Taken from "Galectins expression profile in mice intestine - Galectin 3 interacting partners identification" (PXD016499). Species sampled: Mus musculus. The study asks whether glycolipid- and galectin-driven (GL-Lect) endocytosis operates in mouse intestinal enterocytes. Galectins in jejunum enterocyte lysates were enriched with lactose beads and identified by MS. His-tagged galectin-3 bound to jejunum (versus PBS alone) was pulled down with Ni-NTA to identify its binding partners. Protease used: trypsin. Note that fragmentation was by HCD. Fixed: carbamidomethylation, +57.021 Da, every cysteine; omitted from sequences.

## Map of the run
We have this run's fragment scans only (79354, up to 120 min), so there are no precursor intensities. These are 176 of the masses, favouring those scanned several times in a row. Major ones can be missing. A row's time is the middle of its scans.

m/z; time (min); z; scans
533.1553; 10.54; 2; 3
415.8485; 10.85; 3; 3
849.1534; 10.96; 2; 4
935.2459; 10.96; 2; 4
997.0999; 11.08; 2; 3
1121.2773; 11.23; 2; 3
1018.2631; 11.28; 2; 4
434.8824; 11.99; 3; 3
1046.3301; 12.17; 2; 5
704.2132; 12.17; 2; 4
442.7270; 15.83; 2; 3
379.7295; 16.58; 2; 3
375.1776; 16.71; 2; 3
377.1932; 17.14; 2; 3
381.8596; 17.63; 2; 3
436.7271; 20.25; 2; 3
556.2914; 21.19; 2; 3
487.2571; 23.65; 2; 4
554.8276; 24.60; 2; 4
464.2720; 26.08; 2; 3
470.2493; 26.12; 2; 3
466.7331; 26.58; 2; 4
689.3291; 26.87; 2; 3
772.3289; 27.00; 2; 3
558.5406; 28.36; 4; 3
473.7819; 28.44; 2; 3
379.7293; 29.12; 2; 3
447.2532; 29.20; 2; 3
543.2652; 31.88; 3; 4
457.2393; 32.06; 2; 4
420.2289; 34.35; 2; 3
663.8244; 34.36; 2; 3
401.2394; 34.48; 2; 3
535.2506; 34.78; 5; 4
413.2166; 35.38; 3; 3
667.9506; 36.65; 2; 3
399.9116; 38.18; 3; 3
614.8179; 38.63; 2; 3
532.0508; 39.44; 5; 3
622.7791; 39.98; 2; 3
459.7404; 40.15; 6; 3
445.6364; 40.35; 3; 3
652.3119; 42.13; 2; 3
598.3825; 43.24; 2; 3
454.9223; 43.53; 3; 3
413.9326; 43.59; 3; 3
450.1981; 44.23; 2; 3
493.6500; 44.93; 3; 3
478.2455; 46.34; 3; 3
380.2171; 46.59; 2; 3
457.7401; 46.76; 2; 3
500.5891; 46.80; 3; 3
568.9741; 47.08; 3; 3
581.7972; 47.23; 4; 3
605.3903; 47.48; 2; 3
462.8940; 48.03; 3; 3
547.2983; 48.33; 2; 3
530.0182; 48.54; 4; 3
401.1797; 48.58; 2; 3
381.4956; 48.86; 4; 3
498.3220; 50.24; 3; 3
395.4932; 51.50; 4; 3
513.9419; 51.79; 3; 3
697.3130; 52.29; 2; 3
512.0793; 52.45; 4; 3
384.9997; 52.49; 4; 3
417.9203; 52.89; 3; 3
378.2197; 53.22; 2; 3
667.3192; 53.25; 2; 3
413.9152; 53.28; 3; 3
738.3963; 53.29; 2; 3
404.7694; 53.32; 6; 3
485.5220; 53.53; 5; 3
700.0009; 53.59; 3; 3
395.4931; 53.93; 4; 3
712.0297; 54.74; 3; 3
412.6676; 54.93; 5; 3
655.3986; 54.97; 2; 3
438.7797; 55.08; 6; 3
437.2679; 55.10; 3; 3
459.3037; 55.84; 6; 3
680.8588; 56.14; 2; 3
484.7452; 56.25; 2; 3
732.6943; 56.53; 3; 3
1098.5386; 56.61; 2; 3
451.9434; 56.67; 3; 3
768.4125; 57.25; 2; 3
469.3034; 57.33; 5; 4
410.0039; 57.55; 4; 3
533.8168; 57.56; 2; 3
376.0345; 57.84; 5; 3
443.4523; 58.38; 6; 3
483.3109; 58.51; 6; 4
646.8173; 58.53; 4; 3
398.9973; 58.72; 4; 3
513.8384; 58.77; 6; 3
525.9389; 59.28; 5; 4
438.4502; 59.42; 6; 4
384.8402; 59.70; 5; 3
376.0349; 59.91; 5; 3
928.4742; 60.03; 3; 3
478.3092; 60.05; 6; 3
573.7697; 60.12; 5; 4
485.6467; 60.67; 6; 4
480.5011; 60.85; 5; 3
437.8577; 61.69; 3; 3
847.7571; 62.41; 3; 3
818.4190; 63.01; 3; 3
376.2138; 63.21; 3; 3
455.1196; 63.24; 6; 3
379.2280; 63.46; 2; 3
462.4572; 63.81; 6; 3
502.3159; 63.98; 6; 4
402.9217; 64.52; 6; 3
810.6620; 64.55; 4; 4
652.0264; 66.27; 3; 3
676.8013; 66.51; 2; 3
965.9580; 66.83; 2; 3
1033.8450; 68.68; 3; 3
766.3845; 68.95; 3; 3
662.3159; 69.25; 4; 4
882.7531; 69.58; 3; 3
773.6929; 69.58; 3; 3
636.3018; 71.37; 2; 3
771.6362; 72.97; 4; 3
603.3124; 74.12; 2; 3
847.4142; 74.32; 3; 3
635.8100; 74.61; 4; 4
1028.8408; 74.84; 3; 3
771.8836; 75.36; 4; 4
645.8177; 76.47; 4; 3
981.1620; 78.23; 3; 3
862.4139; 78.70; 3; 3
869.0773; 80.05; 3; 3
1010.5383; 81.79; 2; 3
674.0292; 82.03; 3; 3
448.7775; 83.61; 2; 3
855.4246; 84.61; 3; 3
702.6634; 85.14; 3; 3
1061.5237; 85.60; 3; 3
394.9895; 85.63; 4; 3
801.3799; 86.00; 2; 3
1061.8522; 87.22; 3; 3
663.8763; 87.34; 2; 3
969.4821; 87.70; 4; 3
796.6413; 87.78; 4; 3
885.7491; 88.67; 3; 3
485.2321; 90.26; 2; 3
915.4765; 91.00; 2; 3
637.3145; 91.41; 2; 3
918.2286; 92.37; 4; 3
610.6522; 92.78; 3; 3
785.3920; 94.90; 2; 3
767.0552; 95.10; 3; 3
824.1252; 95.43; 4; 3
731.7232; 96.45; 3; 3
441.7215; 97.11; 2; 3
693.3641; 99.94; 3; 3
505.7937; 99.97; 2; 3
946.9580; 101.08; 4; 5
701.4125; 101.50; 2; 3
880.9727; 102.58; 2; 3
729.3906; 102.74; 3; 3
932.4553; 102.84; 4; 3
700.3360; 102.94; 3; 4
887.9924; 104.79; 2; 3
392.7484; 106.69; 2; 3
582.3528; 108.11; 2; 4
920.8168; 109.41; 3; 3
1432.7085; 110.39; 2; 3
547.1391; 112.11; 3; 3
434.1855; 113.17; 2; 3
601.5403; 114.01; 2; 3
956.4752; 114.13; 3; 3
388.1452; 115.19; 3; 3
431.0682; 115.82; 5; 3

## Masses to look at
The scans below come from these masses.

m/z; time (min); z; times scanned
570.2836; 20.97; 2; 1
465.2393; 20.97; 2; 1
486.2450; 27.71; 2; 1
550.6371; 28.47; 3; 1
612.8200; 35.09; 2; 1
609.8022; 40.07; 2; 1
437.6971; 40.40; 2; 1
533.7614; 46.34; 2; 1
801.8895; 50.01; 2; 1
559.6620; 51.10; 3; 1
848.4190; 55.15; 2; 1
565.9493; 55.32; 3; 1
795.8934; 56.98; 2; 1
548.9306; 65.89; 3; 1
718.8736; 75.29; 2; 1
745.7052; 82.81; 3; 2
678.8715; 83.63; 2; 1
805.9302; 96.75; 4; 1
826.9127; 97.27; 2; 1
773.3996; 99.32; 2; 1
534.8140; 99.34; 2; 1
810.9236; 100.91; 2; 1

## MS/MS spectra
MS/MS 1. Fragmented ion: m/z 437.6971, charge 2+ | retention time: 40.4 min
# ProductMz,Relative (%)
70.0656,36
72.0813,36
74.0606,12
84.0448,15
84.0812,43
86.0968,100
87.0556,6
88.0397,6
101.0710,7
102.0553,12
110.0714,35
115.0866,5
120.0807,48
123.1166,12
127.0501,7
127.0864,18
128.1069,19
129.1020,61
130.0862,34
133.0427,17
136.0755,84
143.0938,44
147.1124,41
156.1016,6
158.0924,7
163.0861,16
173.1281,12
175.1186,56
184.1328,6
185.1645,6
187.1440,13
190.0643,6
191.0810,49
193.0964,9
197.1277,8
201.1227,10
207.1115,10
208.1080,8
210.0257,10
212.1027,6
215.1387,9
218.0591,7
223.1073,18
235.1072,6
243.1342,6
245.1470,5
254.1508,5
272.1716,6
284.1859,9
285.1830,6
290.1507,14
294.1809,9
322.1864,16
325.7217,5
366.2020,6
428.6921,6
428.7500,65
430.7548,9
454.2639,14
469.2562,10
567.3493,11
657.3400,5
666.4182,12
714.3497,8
Assignment: CGSTFFR
Chance of being right: 99%
Assignments: 74.0606 is imm. T, 120.0807 is imm. F, 133.0427 is a1, 158.0924 is y1-NH3, 175.1186 is y1, 190.0643 is a2, 218.0591 is b2, 322.1864 is y2, 428.6921 is p-H2O++, 469.2562 is y3, 657.3400 is y5, 714.3497 is y6

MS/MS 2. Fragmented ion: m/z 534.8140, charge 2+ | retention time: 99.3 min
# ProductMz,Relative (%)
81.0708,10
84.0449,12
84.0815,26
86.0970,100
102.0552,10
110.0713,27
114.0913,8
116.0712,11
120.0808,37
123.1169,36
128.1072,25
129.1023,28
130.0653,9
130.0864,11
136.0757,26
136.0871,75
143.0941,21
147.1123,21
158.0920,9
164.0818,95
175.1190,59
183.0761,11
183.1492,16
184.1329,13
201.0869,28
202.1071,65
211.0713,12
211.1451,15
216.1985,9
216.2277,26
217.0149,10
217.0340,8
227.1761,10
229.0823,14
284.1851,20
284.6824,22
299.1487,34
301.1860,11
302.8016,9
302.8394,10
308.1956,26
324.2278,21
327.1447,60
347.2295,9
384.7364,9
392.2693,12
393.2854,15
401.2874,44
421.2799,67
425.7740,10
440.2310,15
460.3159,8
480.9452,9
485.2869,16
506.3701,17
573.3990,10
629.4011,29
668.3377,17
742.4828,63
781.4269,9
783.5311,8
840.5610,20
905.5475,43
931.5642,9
Assignment: (+26)-HYILDLLR
Chance of being right: 80%
Assignments: 86.0970 is imm. L/I, 110.0713 is imm. H, 136.0757 is imm. Y, 136.0871 is a1, 158.0920 is y1-NH3, 164.0818 is b1, 175.1190 is y1, 227.1761 is int IL, 299.1487 is a2, 327.1447 is b2, 401.2874 is y3, 440.2310 is b3, 629.4011 is y5, 668.3377 is b5, 742.4828 is y6, 781.4269 is b6, 905.5475 is y7

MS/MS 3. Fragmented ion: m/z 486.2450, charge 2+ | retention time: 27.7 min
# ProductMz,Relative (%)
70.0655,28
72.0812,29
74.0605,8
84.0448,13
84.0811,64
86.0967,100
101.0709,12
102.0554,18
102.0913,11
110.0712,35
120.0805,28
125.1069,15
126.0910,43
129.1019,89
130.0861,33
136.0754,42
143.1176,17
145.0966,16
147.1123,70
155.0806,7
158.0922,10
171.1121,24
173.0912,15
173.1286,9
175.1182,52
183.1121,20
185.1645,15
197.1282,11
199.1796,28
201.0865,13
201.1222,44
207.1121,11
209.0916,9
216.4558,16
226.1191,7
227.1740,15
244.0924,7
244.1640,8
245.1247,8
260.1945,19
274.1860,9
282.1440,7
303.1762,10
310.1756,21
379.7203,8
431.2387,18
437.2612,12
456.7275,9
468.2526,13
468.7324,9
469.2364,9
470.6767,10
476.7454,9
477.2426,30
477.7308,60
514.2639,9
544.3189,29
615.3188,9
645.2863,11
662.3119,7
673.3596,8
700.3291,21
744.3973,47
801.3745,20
Assignment: (ac)-KTGEGFYK
Chance of being right: 90%
Assignments: 74.0605 is imm. T, 84.0448 is imm. E-H2O, 84.0811 is imm. K-NH3, 102.0554 is imm. E, 120.0805 is imm. F, 129.1019 is y1-H2O, 130.0861 is y1-NH3, 136.0754 is imm. Y, 143.1176 is a1, 147.1123 is y1, 171.1121 is b1, 244.0924 is int GEG, 244.1640 is a2, 310.1756 is y2, 477.2426 is p-H2O++, 477.7308 is p-NH3++, 514.2639 is y4, 645.2863 is b6-NH3, 662.3119 is b6, 700.3291 is y6, 801.3745 is y7

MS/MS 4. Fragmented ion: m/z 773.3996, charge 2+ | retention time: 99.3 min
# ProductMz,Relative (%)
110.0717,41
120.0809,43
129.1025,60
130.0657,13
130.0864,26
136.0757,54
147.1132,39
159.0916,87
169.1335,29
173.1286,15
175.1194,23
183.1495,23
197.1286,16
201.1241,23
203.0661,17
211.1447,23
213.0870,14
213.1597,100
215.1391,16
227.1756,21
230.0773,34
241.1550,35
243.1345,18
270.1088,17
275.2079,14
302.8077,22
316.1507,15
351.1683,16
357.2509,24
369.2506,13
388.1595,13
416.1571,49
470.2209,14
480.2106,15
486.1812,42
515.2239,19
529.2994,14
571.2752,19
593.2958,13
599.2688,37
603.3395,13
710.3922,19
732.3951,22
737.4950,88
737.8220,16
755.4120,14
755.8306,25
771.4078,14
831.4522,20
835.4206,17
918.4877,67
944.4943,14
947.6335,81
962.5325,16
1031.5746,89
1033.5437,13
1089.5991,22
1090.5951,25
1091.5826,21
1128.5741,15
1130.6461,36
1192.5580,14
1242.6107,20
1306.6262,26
Assignment: DNWVLSVEISEVR
Chance of being right: 99%
Assignments: 159.0916 is imm. W, 175.1194 is y1, 230.0773 is b2, 316.1507 is int SVE, 388.1595 is a3, 416.1571 is b3, 515.2239 is b4, 603.3395 is y5, 732.3951 is y6, 831.4522 is y7, 918.4877 is y8, 1031.5746 is y9, 1130.6461 is y10

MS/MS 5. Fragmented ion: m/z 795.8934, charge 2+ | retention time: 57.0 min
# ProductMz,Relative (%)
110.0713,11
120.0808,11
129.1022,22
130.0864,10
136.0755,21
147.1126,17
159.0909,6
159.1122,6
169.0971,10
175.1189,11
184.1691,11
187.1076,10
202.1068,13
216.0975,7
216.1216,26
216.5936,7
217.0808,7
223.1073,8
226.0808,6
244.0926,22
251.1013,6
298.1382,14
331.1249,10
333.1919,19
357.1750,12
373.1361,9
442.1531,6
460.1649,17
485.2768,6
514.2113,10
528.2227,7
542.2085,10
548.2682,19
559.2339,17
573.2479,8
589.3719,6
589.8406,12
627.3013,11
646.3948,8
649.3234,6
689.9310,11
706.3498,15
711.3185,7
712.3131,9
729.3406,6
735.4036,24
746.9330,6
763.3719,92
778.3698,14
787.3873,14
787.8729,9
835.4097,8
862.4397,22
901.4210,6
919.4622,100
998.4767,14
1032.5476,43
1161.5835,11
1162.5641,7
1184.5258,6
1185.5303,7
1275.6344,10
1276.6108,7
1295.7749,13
Assignment: VSENELGVGGTSQWK
Chance of being right: 99%
Assignments: 129.1022 is y1-H2O, 130.0864 is y1-NH3, 147.1126 is y1, 159.0909 is imm. W, 159.1122 is a2, 169.0971 is b2-H2O, 187.1076 is b2, 216.0975 is int SQ, 217.0808 is int SE, 226.0808 is int EN-H2O, 244.0926 is int EN, 298.1382 is b3-H2O, 331.1249 is int SEN, 333.1919 is y2, 357.1750 is int NEL, 373.1361 is int ENE, 460.1649 is int SENE, 542.2085 is b5-NH3, 559.2339 is b5, 649.3234 is y5, 706.3498 is y6, 712.3131 is b7-NH3, 729.3406 is b7, 763.3719 is y7, 862.4397 is y8, 919.4622 is y9, 1032.5476 is y10, 1161.5835 is y11, 1275.6344 is y12

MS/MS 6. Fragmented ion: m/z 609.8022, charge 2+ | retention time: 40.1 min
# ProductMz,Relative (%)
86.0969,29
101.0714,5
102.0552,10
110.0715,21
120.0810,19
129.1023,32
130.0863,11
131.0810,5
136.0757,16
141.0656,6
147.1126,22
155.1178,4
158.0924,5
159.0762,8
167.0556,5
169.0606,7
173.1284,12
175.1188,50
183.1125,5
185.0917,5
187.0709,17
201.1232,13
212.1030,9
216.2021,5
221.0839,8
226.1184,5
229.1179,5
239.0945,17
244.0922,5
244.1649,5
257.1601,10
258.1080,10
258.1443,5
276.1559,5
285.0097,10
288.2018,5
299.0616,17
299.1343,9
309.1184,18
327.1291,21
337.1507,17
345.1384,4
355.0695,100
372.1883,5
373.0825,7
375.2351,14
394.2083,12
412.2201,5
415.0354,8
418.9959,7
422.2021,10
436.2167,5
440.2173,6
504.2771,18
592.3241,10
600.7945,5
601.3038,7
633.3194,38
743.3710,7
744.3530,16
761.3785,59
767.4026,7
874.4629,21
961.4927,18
Assignment: EGASLQEESLR
Chance of being right: 99%
Assignments: 86.0969 is imm. L/I, 101.0714 is imm. Q, 102.0552 is a1, 158.0924 is y1-NH3, 159.0762 is a2, 169.0606 is b2-H2O, 173.1284 is int SL-CO, 175.1188 is y1, 183.1125 is int SL-H2O, 187.0709 is b2, 201.1232 is int SL, 258.1080 is b3, 288.2018 is y2, 327.1291 is b4-H2O, 345.1384 is b4, 372.1883 is y6-H2O++, 375.2351 is y3, 440.2173 is b5-H2O, 504.2771 is y4, 600.7945 is p-H2O++, 633.3194 is y5, 743.3710 is y6-H2O, 744.3530 is y6-NH3, 761.3785 is y6, 874.4629 is y7, 961.4927 is y8

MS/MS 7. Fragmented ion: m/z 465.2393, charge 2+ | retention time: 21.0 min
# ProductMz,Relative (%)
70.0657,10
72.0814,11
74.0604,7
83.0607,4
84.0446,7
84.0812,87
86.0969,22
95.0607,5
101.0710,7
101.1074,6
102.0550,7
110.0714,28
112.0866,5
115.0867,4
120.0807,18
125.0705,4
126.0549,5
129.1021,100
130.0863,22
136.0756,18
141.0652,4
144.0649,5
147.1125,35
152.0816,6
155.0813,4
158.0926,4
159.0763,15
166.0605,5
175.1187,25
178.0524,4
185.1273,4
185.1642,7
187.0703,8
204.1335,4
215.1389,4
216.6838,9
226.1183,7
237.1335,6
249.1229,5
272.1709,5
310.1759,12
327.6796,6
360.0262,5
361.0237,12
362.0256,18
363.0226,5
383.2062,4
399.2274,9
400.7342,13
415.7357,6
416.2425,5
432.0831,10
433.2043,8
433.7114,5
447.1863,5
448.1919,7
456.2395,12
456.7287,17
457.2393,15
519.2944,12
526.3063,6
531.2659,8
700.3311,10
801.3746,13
Against scan 3, the neutral mass is about 42.01 Da lighter. Recurring here: scan 3's y1, y2, y6 and y7.
Assignment: KTGEGFYK
Chance of being right: 98%
Assignments: 74.0604 is imm. T, 84.0446 is imm. E-H2O, 84.0812 is imm. K-NH3, 101.1074 is a1, 102.0550 is imm. E, 120.0807 is imm. F, 129.1021 is y1-H2O, 130.0863 is y1-NH3, 136.0756 is imm. Y, 147.1125 is y1, 249.1229 is y4-NH3++, 310.1759 is y2, 456.2395 is p-H2O++, 456.7287 is p-NH3++, 457.2393 is y3, 700.3311 is y6, 801.3746 is y7

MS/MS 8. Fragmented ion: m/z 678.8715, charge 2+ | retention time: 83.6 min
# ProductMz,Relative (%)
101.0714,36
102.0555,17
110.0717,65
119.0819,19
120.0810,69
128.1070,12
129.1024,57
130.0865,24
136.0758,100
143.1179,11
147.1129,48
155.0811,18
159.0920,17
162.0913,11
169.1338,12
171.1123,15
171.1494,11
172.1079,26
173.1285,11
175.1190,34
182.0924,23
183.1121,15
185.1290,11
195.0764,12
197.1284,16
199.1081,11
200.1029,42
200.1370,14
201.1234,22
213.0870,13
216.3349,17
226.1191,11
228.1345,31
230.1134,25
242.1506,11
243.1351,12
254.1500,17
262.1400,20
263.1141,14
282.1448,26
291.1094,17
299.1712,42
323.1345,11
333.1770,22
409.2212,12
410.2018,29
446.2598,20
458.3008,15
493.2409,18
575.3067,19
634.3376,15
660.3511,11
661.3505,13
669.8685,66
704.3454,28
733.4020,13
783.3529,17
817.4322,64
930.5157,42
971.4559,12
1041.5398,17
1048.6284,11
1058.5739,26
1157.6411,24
Assignment: QAVQILEELADK
Chance of being right: 99%
Assignments: 101.0714 is a1, 102.0555 is imm. E, 129.1024 is y1-H2O, 130.0865 is y1-NH3, 143.1179 is int AV-CO, 147.1129 is y1, 171.1123 is int AV, 172.1079 is a2, 182.0924 is b2-H2O, 185.1290 is int LA, 200.1029 is b2, 228.1345 is int VQ, 242.1506 is int QI, 243.1351 is int LE, 262.1400 is y2, 282.1448 is b3-NH3, 299.1712 is b3, 333.1770 is y3, 409.2212 is y7++, 410.2018 is b4-NH3, 446.2598 is y4, 575.3067 is y5, 669.8685 is p-H2O++, 704.3454 is y6, 817.4322 is y7, 930.5157 is y8, 1041.5398 is y9-NH3, 1058.5739 is y9, 1157.6411 is y10

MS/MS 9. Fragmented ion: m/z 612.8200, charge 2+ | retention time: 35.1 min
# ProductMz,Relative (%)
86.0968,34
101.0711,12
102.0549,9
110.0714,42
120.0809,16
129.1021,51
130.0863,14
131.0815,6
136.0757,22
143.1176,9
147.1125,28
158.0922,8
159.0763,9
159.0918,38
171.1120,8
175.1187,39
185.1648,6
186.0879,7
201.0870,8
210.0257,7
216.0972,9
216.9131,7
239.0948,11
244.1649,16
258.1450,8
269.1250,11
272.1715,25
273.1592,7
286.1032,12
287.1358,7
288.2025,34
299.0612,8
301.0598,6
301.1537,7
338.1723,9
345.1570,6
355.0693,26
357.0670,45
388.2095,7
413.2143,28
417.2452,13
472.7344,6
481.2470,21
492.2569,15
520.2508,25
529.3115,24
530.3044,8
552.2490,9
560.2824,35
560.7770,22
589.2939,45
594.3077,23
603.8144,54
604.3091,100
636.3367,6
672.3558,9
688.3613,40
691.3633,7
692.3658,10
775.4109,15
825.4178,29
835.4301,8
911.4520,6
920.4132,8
Assignment: QGTLHVGDEIR
Chance of being right: 99%
Assignments: 86.0968 is imm. L/I, 101.0711 is a1, 102.0549 is imm. E, 110.0714 is imm. H, 131.0815 is int GT-CO, 158.0922 is a2, 159.0763 is int GT, 175.1187 is y1, 186.0879 is b2, 269.1250 is b3-H2O, 287.1358 is b3, 288.2025 is y2, 413.2143 is y7++, 417.2452 is y3, 520.2508 is b5-NH3, 589.2939 is y5, 603.8144 is p-H2O++, 604.3091 is p-NH3++, 688.3613 is y6, 825.4178 is y7, 920.4132 is b9-NH3

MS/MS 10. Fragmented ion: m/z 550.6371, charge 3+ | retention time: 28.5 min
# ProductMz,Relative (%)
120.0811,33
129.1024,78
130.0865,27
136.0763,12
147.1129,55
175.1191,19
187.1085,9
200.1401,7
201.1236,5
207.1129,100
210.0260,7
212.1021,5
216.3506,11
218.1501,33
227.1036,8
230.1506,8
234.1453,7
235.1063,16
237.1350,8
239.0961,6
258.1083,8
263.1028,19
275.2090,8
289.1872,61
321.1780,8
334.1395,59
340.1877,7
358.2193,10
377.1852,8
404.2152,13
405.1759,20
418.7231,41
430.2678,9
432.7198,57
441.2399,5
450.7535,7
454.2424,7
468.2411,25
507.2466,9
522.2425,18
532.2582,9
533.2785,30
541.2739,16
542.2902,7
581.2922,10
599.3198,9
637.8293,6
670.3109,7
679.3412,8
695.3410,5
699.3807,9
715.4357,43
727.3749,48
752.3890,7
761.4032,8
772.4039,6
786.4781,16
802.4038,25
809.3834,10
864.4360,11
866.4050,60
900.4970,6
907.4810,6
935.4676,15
Assignment: VDRLDGAHAPELTKK
Chance of being right: 99%
Assignments: 129.1024 is y1-H2O, 130.0865 is y1-NH3, 147.1129 is y1, 187.1085 is a2, 275.2090 is y2, 340.1877 is int PEL, 358.2193 is y6++, 432.7198 is b8++, 468.2411 is b9++, 581.2922 is b11++, 599.3198 is b5, 637.8293 is b12++, 679.3412 is b13-H2O++, 699.3807 is a7, 715.4357 is y6, 727.3749 is b7, 752.3890 is b14++, 786.4781 is y7, 864.4360 is b8, 907.4810 is a9, 935.4676 is b9

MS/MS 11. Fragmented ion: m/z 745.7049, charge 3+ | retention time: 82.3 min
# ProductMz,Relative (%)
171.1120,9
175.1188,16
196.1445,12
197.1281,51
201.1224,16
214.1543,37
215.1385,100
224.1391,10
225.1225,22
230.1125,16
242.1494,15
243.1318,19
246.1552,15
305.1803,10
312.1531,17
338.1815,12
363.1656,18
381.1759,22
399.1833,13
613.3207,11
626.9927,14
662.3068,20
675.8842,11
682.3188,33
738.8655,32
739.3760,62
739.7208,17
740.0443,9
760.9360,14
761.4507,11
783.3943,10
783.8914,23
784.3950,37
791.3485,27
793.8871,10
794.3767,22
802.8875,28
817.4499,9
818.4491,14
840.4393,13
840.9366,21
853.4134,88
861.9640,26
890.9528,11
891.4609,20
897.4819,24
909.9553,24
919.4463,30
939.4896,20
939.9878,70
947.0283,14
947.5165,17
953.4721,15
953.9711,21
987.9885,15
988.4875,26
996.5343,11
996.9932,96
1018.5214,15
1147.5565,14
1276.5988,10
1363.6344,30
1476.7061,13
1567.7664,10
Assignment: EISSLTQLSEEVKESAEEAR
Chance of being right: 99%
Assignments: 175.1188 is y1, 201.1224 is int IS, 214.1543 is int QL-CO, 215.1385 is a2, 225.1225 is b2-H2O, 230.1125 is int TQ, 242.1494 is int QL, 243.1318 is b2, 246.1552 is y2, 312.1531 is b3-H2O, 399.1833 is b4-H2O, 613.3207 is b6-H2O, 662.3068 is y6, 682.3188 is y12++, 738.8655 is y13++, 791.3485 is y7, 793.8871 is y14-H2O++, 794.3767 is y14-NH3++, 802.8875 is y14++, 853.4134 is y15++, 909.9553 is y16++, 919.4463 is y8, 953.4721 is y17++, 953.9711 is y17++ 13C, 987.9885 is y18-H2O++, 988.4875 is y18-NH3++, 996.9932 is y18++, 1018.5214 is y9, 1147.5565 is y10, 1276.5988 is y11, 1363.6344 is y12, 1476.7061 is y13

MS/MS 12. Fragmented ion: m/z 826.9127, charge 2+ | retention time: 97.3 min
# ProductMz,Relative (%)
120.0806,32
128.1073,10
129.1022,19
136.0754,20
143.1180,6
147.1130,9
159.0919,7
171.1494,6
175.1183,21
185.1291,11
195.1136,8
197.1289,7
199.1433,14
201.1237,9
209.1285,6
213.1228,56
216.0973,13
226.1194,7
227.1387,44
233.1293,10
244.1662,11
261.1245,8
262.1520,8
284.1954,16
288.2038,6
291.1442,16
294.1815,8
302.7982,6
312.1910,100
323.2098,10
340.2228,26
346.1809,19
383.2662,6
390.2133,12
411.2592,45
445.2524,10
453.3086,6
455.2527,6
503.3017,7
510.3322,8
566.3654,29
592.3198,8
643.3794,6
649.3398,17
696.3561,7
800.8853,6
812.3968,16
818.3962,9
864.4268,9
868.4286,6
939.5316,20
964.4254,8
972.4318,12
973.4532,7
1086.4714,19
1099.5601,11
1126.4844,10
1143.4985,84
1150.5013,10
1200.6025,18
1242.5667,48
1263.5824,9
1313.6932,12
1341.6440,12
Assignment: (ac)-IGVVVGNCYGFVGNR
Chance of being right: 85%
Assignments: 120.0806 is imm. F, 128.1073 is a1, 136.0754 is imm. Y, 171.1494 is int VV-CO, 175.1183 is y1, 185.1291 is a2, 195.1136 is b2-H2O, 199.1433 is int VV, 213.1228 is b2, 284.1954 is a3, 294.1815 is b3-H2O, 312.1910 is b3, 346.1809 is y3, 383.2662 is a4, 411.2592 is b4, 445.2524 is y4, 510.3322 is b5, 592.3198 is y5, 649.3398 is y6, 812.3968 is y7, 818.3962 is p-NH3++, 972.4318 is y8, 1086.4714 is y9, 1143.4985 is y10, 1242.5667 is y11, 1341.6440 is y12

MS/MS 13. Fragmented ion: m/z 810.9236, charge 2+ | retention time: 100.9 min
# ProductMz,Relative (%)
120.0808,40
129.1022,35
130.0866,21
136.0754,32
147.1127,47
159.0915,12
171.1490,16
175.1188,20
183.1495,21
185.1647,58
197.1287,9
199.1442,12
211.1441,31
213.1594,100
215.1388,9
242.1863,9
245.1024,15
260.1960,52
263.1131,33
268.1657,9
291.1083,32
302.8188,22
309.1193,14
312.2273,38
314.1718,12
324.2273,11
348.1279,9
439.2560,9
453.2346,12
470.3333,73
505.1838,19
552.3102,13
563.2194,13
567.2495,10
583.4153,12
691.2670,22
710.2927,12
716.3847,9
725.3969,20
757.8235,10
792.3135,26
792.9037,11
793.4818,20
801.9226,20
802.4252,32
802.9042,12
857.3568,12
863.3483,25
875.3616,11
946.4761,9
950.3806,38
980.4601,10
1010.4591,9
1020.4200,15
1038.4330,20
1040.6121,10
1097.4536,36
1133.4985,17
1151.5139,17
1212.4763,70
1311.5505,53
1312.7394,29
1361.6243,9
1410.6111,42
Assignment: (ac)-EHGSQFFYLPIIK
Chance of being right: 25%
Assignments: 120.0808 is imm. F, 129.1022 is y1-H2O, 130.0866 is y1-NH3, 136.0754 is imm. Y, 147.1127 is y1, 242.1863 is y2-H2O, 260.1960 is y2, 291.1083 is b2-H2O, 309.1193 is b2, 324.2273 is int LPI, 348.1279 is b3-H2O, 470.3333 is y4, 563.2194 is b5-H2O, 567.2495 is b9-H2O++, 583.4153 is y5, 710.2927 is b6-H2O, 716.3847 is y12-H2O++, 725.3969 is y12++, 801.9226 is p-H2O++, 802.4252 is p-H2O++ 13C, 857.3568 is b7-H2O, 875.3616 is b7, 1020.4200 is b8-H2O, 1038.4330 is b8, 1040.6121 is y8, 1133.4985 is b9-H2O, 1151.5139 is b9, 1312.7394 is y11

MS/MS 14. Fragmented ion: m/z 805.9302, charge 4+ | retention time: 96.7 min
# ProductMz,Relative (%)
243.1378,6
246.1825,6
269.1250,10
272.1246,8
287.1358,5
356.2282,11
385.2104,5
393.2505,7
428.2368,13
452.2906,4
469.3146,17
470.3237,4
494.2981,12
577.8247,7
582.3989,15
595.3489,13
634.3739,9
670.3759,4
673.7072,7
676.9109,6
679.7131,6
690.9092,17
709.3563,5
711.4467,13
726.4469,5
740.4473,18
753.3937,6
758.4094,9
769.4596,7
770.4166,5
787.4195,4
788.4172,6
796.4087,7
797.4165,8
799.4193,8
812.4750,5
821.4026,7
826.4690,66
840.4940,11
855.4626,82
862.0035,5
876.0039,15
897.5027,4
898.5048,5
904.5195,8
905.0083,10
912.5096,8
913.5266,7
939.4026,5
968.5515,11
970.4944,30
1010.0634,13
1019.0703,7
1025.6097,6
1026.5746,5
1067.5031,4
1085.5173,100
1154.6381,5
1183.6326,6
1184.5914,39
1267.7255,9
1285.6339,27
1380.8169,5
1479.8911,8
Assignment: KNIILEEGKEILVGDVGQTVDDPYTTFVK
Chance of being right: 99%
Assignments: 246.1825 is y2, 269.1250 is int GQT-H2O, 272.1246 is int VGD, 287.1358 is int GQT, 356.2282 is b3, 385.2104 is int LVGD, 393.2505 is y3, 428.2368 is y7++, 452.2906 is b4-NH3, 469.3146 is b4, 494.2981 is y4, 577.8247 is b10++, 582.3989 is b5, 595.3489 is y5, 634.3739 is b11++, 679.7131 is b19+++, 690.9092 is b12++, 709.3563 is int PYTTFV, 711.4467 is b6, 740.4473 is b13++, 758.4094 is y6, 826.4690 is b15++, 840.4940 is b7, 855.4626 is y7, 876.0039 is b16++, 897.5027 is b8, 904.5195 is b17++, 968.5515 is b18++, 970.4944 is y8, 1010.0634 is b19-H2O++, 1019.0703 is b19++, 1025.6097 is b9, 1067.5031 is y9-H2O, 1085.5173 is y9, 1154.6381 is b10, 1183.6326 is b22++, 1184.5914 is y10, 1267.7255 is b11, 1285.6339 is y11, 1380.8169 is b12, 1479.8911 is b13

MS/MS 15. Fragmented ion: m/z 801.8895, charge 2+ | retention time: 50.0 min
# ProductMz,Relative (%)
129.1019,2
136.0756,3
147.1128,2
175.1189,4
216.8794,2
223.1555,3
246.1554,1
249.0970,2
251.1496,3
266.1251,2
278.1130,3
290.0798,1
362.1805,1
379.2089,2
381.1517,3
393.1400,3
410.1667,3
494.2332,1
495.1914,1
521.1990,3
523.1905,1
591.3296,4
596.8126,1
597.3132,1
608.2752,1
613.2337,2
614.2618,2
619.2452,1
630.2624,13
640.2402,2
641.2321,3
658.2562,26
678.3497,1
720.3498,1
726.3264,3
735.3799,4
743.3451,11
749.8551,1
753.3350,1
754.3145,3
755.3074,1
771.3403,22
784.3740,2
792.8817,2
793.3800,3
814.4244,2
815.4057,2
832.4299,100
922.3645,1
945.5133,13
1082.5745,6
Assignment: YNDQHIPGSPFTAR
Chance of being right: 99%
Assignments: 136.0756 is imm. Y, 175.1189 is y1, 223.1555 is int HI-CO, 246.1554 is y2, 251.1496 is int HI, 266.1251 is int QH, 278.1130 is b2, 379.2089 is int QHI, 381.1517 is int DQH, 393.1400 is b3, 494.2332 is int DQHI, 495.1914 is int NDQH, 521.1990 is b4, 591.3296 is y5, 596.8126 is y11-H2O++, 597.3132 is y11-H2O++ 13C, 630.2624 is a5, 640.2402 is b5-H2O, 641.2321 is b5-NH3, 658.2562 is b5, 678.3497 is y6, 720.3498 is y13++, 735.3799 is y7, 743.3451 is a6, 753.3350 is b6-H2O, 754.3145 is b6-NH3, 771.3403 is b6, 792.8817 is p-H2O++, 793.3800 is p-H2O++ 13C, 814.4244 is y8-H2O, 815.4057 is y8-NH3, 832.4299 is y8, 945.5133 is y9, 1082.5745 is y10

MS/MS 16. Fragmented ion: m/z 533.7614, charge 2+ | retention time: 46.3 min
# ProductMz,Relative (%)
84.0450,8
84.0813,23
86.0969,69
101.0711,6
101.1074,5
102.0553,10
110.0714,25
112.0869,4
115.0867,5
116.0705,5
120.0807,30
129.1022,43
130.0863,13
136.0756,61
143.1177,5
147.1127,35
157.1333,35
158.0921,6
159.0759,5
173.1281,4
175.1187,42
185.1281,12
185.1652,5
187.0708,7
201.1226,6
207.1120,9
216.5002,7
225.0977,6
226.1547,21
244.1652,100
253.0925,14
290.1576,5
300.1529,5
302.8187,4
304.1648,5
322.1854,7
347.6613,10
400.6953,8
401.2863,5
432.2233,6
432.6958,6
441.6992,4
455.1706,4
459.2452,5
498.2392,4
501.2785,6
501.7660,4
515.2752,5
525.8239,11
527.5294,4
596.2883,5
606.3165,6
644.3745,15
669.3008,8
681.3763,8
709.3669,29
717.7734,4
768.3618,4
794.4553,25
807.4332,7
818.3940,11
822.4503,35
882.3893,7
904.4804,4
Assignment: AIEM(ox)FHFR
Chance of being right: 99%
Assignments: 84.0450 is imm. E-H2O, 86.0969 is imm. L/I, 102.0553 is imm. E, 110.0714 is imm. H, 112.0869 is imm. R-NH3, 120.0807 is imm. F, 157.1333 is a2, 158.0921 is y1-NH3, 175.1187 is y1, 185.1281 is b2, 322.1854 is y2, 432.6958 is y6-H2O++, 441.6992 is y6++, 459.2452 is y3, 498.2392 is y7++, 606.3165 is y4, 818.3940 is y6-CH4SO, 882.3893 is y6
Probable co-eluting peptide: DHSKEPPYGADILR, 3+, precursor 533.27. Ions: 253.0925 is b2, 401.2863 is y3, 644.3745 is y6, 807.4332 is y7, 904.4804 is y8

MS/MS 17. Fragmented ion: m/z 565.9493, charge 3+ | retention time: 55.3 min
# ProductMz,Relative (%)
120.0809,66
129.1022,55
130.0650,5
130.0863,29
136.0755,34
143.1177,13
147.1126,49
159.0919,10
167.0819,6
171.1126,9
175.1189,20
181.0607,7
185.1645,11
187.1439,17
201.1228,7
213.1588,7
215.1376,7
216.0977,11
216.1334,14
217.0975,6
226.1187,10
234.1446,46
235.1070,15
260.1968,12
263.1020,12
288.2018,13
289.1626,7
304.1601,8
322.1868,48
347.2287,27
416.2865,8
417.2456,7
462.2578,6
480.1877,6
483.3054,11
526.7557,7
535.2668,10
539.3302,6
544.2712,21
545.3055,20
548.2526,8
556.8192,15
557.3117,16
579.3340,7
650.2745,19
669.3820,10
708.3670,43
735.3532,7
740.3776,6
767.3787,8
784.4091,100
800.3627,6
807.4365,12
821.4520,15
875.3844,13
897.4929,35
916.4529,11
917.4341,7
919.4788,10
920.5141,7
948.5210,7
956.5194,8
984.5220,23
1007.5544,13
Assignment: GSFKDDPQLYQEIR
Chance of being right: 99%
Assignments: 120.0809 is imm. F, 136.0755 is imm. Y, 175.1189 is y1, 288.2018 is y2, 417.2456 is y3, 545.3055 is y4, 650.2745 is b6, 708.3670 is y5, 767.3787 is y12-H2O++, 821.4520 is y6, 875.3844 is b8

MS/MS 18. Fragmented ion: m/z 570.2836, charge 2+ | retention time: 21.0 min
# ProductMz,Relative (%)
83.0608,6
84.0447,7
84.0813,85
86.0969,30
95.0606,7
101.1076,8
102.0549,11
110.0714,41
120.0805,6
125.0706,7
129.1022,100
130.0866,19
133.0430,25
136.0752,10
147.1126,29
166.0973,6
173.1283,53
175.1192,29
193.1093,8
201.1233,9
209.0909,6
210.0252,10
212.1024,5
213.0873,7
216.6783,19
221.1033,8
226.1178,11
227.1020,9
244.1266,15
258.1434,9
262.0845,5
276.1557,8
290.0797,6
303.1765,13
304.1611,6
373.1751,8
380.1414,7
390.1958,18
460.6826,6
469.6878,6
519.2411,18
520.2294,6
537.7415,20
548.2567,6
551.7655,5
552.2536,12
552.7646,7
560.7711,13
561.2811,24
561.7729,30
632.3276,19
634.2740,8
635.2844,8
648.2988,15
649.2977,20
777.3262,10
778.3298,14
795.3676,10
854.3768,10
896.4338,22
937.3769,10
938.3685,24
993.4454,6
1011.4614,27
Assignment: KDTYLENEK
Chance of being right: 99%
Assignments: 84.0447 is imm. E-H2O, 84.0813 is imm. K-NH3, 86.0969 is imm. L/I, 101.1076 is a1, 102.0549 is imm. E, 129.1022 is y1-H2O, 130.0866 is y1-NH3, 136.0752 is imm. Y, 147.1126 is y1, 226.1178 is b2-H2O, 227.1020 is b2-NH3, 244.1266 is b2, 258.1434 is y2-H2O, 276.1557 is y2, 373.1751 is y3-NH3, 380.1414 is int DTY, 390.1958 is y3, 519.2411 is y4, 561.2811 is p-H2O++, 561.7729 is p-NH3++, 632.3276 is y5, 896.4338 is y7, 993.4454 is b8, 1011.4614 is y8

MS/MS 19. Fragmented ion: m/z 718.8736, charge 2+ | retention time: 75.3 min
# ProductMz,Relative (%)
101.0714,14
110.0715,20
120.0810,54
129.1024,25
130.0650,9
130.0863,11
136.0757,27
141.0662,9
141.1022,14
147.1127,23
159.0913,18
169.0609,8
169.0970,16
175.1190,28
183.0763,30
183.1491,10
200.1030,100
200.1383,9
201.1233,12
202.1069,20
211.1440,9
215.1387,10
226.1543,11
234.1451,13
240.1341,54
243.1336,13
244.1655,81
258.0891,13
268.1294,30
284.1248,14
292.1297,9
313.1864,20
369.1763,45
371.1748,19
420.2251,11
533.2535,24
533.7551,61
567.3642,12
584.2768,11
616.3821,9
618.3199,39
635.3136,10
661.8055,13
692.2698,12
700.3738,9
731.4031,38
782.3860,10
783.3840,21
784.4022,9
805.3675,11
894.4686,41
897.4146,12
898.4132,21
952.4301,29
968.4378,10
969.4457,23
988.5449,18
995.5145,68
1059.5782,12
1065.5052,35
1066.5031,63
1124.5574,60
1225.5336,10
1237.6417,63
Assignment: AQLETYISNLER
Chance of being right: 99%
Assignments: 101.0714 is imm. Q, 136.0757 is imm. Y, 175.1190 is y1, 183.0763 is b2-NH3, 200.1030 is b2, 313.1864 is b3, 618.3199 is y5, 731.4031 is y6, 894.4686 is y7, 995.5145 is y8, 1124.5574 is y9, 1237.6417 is y10

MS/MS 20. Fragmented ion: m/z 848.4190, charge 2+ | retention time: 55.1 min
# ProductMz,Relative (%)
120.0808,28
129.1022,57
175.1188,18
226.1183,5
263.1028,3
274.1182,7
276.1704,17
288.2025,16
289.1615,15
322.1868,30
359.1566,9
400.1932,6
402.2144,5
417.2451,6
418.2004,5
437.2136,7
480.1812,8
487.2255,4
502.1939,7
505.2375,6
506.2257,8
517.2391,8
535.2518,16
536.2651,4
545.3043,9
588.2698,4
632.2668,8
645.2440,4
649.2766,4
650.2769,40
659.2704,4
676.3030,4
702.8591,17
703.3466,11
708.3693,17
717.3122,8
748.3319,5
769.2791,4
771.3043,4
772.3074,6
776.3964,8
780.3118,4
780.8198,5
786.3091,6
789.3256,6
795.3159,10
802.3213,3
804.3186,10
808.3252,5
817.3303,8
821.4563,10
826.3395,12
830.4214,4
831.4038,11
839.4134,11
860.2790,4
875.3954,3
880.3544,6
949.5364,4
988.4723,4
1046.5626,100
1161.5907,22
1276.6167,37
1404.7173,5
The same neutral mass as scan 17, at another charge and at about the same time. The peaks in common include scan 17's b6, b8, y1, y2, y3, y4, y5 and y6.
Assignment: GSFKDDPQLYQEIR
Chance of being right: 99%
Assignments: 120.0808 is imm. F, 175.1188 is y1, 226.1183 is int PQ, 274.1182 is b3-H2O, 276.1704 is int FK, 288.2025 is y2, 359.1566 is int KDD, 402.2144 is b4-H2O, 417.2451 is y3, 506.2257 is int FKDD, 517.2391 is b5-H2O, 535.2518 is b5, 545.3043 is y4, 632.2668 is b6-H2O, 650.2769 is b6, 702.8591 is y11++, 708.3693 is y5, 776.3964 is y12++, 821.4563 is y6, 839.4134 is p-H2O++, 875.3954 is b8, 988.4723 is b9, 1046.5626 is y8, 1161.5907 is y9, 1276.6167 is y10, 1404.7173 is y11

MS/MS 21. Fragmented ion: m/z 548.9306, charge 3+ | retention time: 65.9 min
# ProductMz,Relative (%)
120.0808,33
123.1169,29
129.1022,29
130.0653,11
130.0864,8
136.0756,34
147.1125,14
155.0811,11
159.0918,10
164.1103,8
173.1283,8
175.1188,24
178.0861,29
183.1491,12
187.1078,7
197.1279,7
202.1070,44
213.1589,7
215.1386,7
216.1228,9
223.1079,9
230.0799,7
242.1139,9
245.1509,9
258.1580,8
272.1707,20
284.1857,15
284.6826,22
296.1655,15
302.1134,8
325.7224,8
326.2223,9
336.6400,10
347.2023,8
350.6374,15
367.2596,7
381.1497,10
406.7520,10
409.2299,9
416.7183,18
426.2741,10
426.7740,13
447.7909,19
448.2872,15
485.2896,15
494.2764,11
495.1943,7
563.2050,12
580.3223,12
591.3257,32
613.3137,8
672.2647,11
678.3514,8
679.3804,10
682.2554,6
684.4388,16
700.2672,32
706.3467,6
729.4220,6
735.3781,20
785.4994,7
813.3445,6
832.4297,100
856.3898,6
Relative to scan 15, the neutral mass is about 42.01 Da heavier. Recurring here: scan 15's y1, y5, y6, y7 and y8. Shifted by that mass: scan 15's b4 to 563.2050, b5 to 700.2672, b6 to 813.3445.
Assignment: (ac)-YNDQHIPGSPFTAR
Chance of being right: 85%
Assignments: 120.0808 is imm. F, 136.0756 is imm. Y, 155.0811 is int PG, 175.1188 is y1, 178.0861 is a1, 242.1139 is int PGS, 296.1655 is y5++, 302.1134 is b2-H2O, 347.2023 is y3, 350.6374 is b5++, 381.1497 is int DQH, 416.7183 is y8++, 494.2764 is y4, 495.1943 is int NDQH, 563.2050 is b4, 591.3257 is y5, 678.3514 is y6, 682.2554 is b5-H2O, 700.2672 is b5, 735.3781 is y7, 813.3445 is b6, 832.4297 is y8

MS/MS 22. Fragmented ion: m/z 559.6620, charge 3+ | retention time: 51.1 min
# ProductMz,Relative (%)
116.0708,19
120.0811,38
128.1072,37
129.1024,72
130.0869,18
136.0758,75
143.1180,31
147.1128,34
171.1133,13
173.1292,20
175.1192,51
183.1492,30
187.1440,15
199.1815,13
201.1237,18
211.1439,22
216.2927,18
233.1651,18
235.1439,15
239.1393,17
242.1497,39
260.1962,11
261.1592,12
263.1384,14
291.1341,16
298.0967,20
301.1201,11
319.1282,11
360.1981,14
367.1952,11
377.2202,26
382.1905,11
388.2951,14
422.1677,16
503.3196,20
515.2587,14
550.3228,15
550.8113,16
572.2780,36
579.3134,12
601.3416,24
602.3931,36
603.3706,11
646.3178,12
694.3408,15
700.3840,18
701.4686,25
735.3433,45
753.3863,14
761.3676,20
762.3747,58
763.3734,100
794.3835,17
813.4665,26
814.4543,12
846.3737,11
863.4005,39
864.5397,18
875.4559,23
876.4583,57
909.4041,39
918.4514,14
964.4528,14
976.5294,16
Assignment: KYHISALYVVDLKK
Chance of being right: 99%
Assignments: 129.1024 is y1-H2O, 130.0869 is y1-NH3, 136.0758 is imm. Y, 147.1128 is y1, 388.2951 is y3, 503.3196 is y4, 602.3931 is y5, 700.3840 is b6, 701.4686 is y6, 813.4665 is b7, 864.5397 is y7, 976.5294 is b8

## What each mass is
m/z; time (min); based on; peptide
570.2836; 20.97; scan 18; KDTYLENEK
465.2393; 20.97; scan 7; KTGEGFYK
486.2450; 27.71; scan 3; (ac)-KTGEGFYK
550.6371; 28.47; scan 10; VDRLDGAHAPELTKK
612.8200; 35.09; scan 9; QGTLHVGDEIR
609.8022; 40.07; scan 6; EGASLQEESLR
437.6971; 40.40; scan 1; CGSTFFR
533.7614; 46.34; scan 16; AIEM(ox)FHFR
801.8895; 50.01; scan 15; YNDQHIPGSPFTAR
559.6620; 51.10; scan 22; KYHISALYVVDLKK
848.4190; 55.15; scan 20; GSFKDDPQLYQEIR
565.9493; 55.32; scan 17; GSFKDDPQLYQEIR
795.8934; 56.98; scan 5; VSENELGVGGTSQWK
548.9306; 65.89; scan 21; (ac)-YNDQHIPGSPFTAR
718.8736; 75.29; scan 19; AQLETYISNLER
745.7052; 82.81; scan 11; EISSLTQLSEEVKESAEEAR
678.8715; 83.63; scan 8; QAVQILEELADK
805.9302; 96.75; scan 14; KNIILEEGKEILVGDVGQTVDDPYTTFVK
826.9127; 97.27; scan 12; (ac)-IGVVVGNCYGFVGNR
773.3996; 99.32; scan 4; DNWVLSVEISEVR
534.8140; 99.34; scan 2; (+26)-HYILDLLR (uncertain)
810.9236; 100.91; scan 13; (ac)-EHGSQFFYLPIIK (only a guess)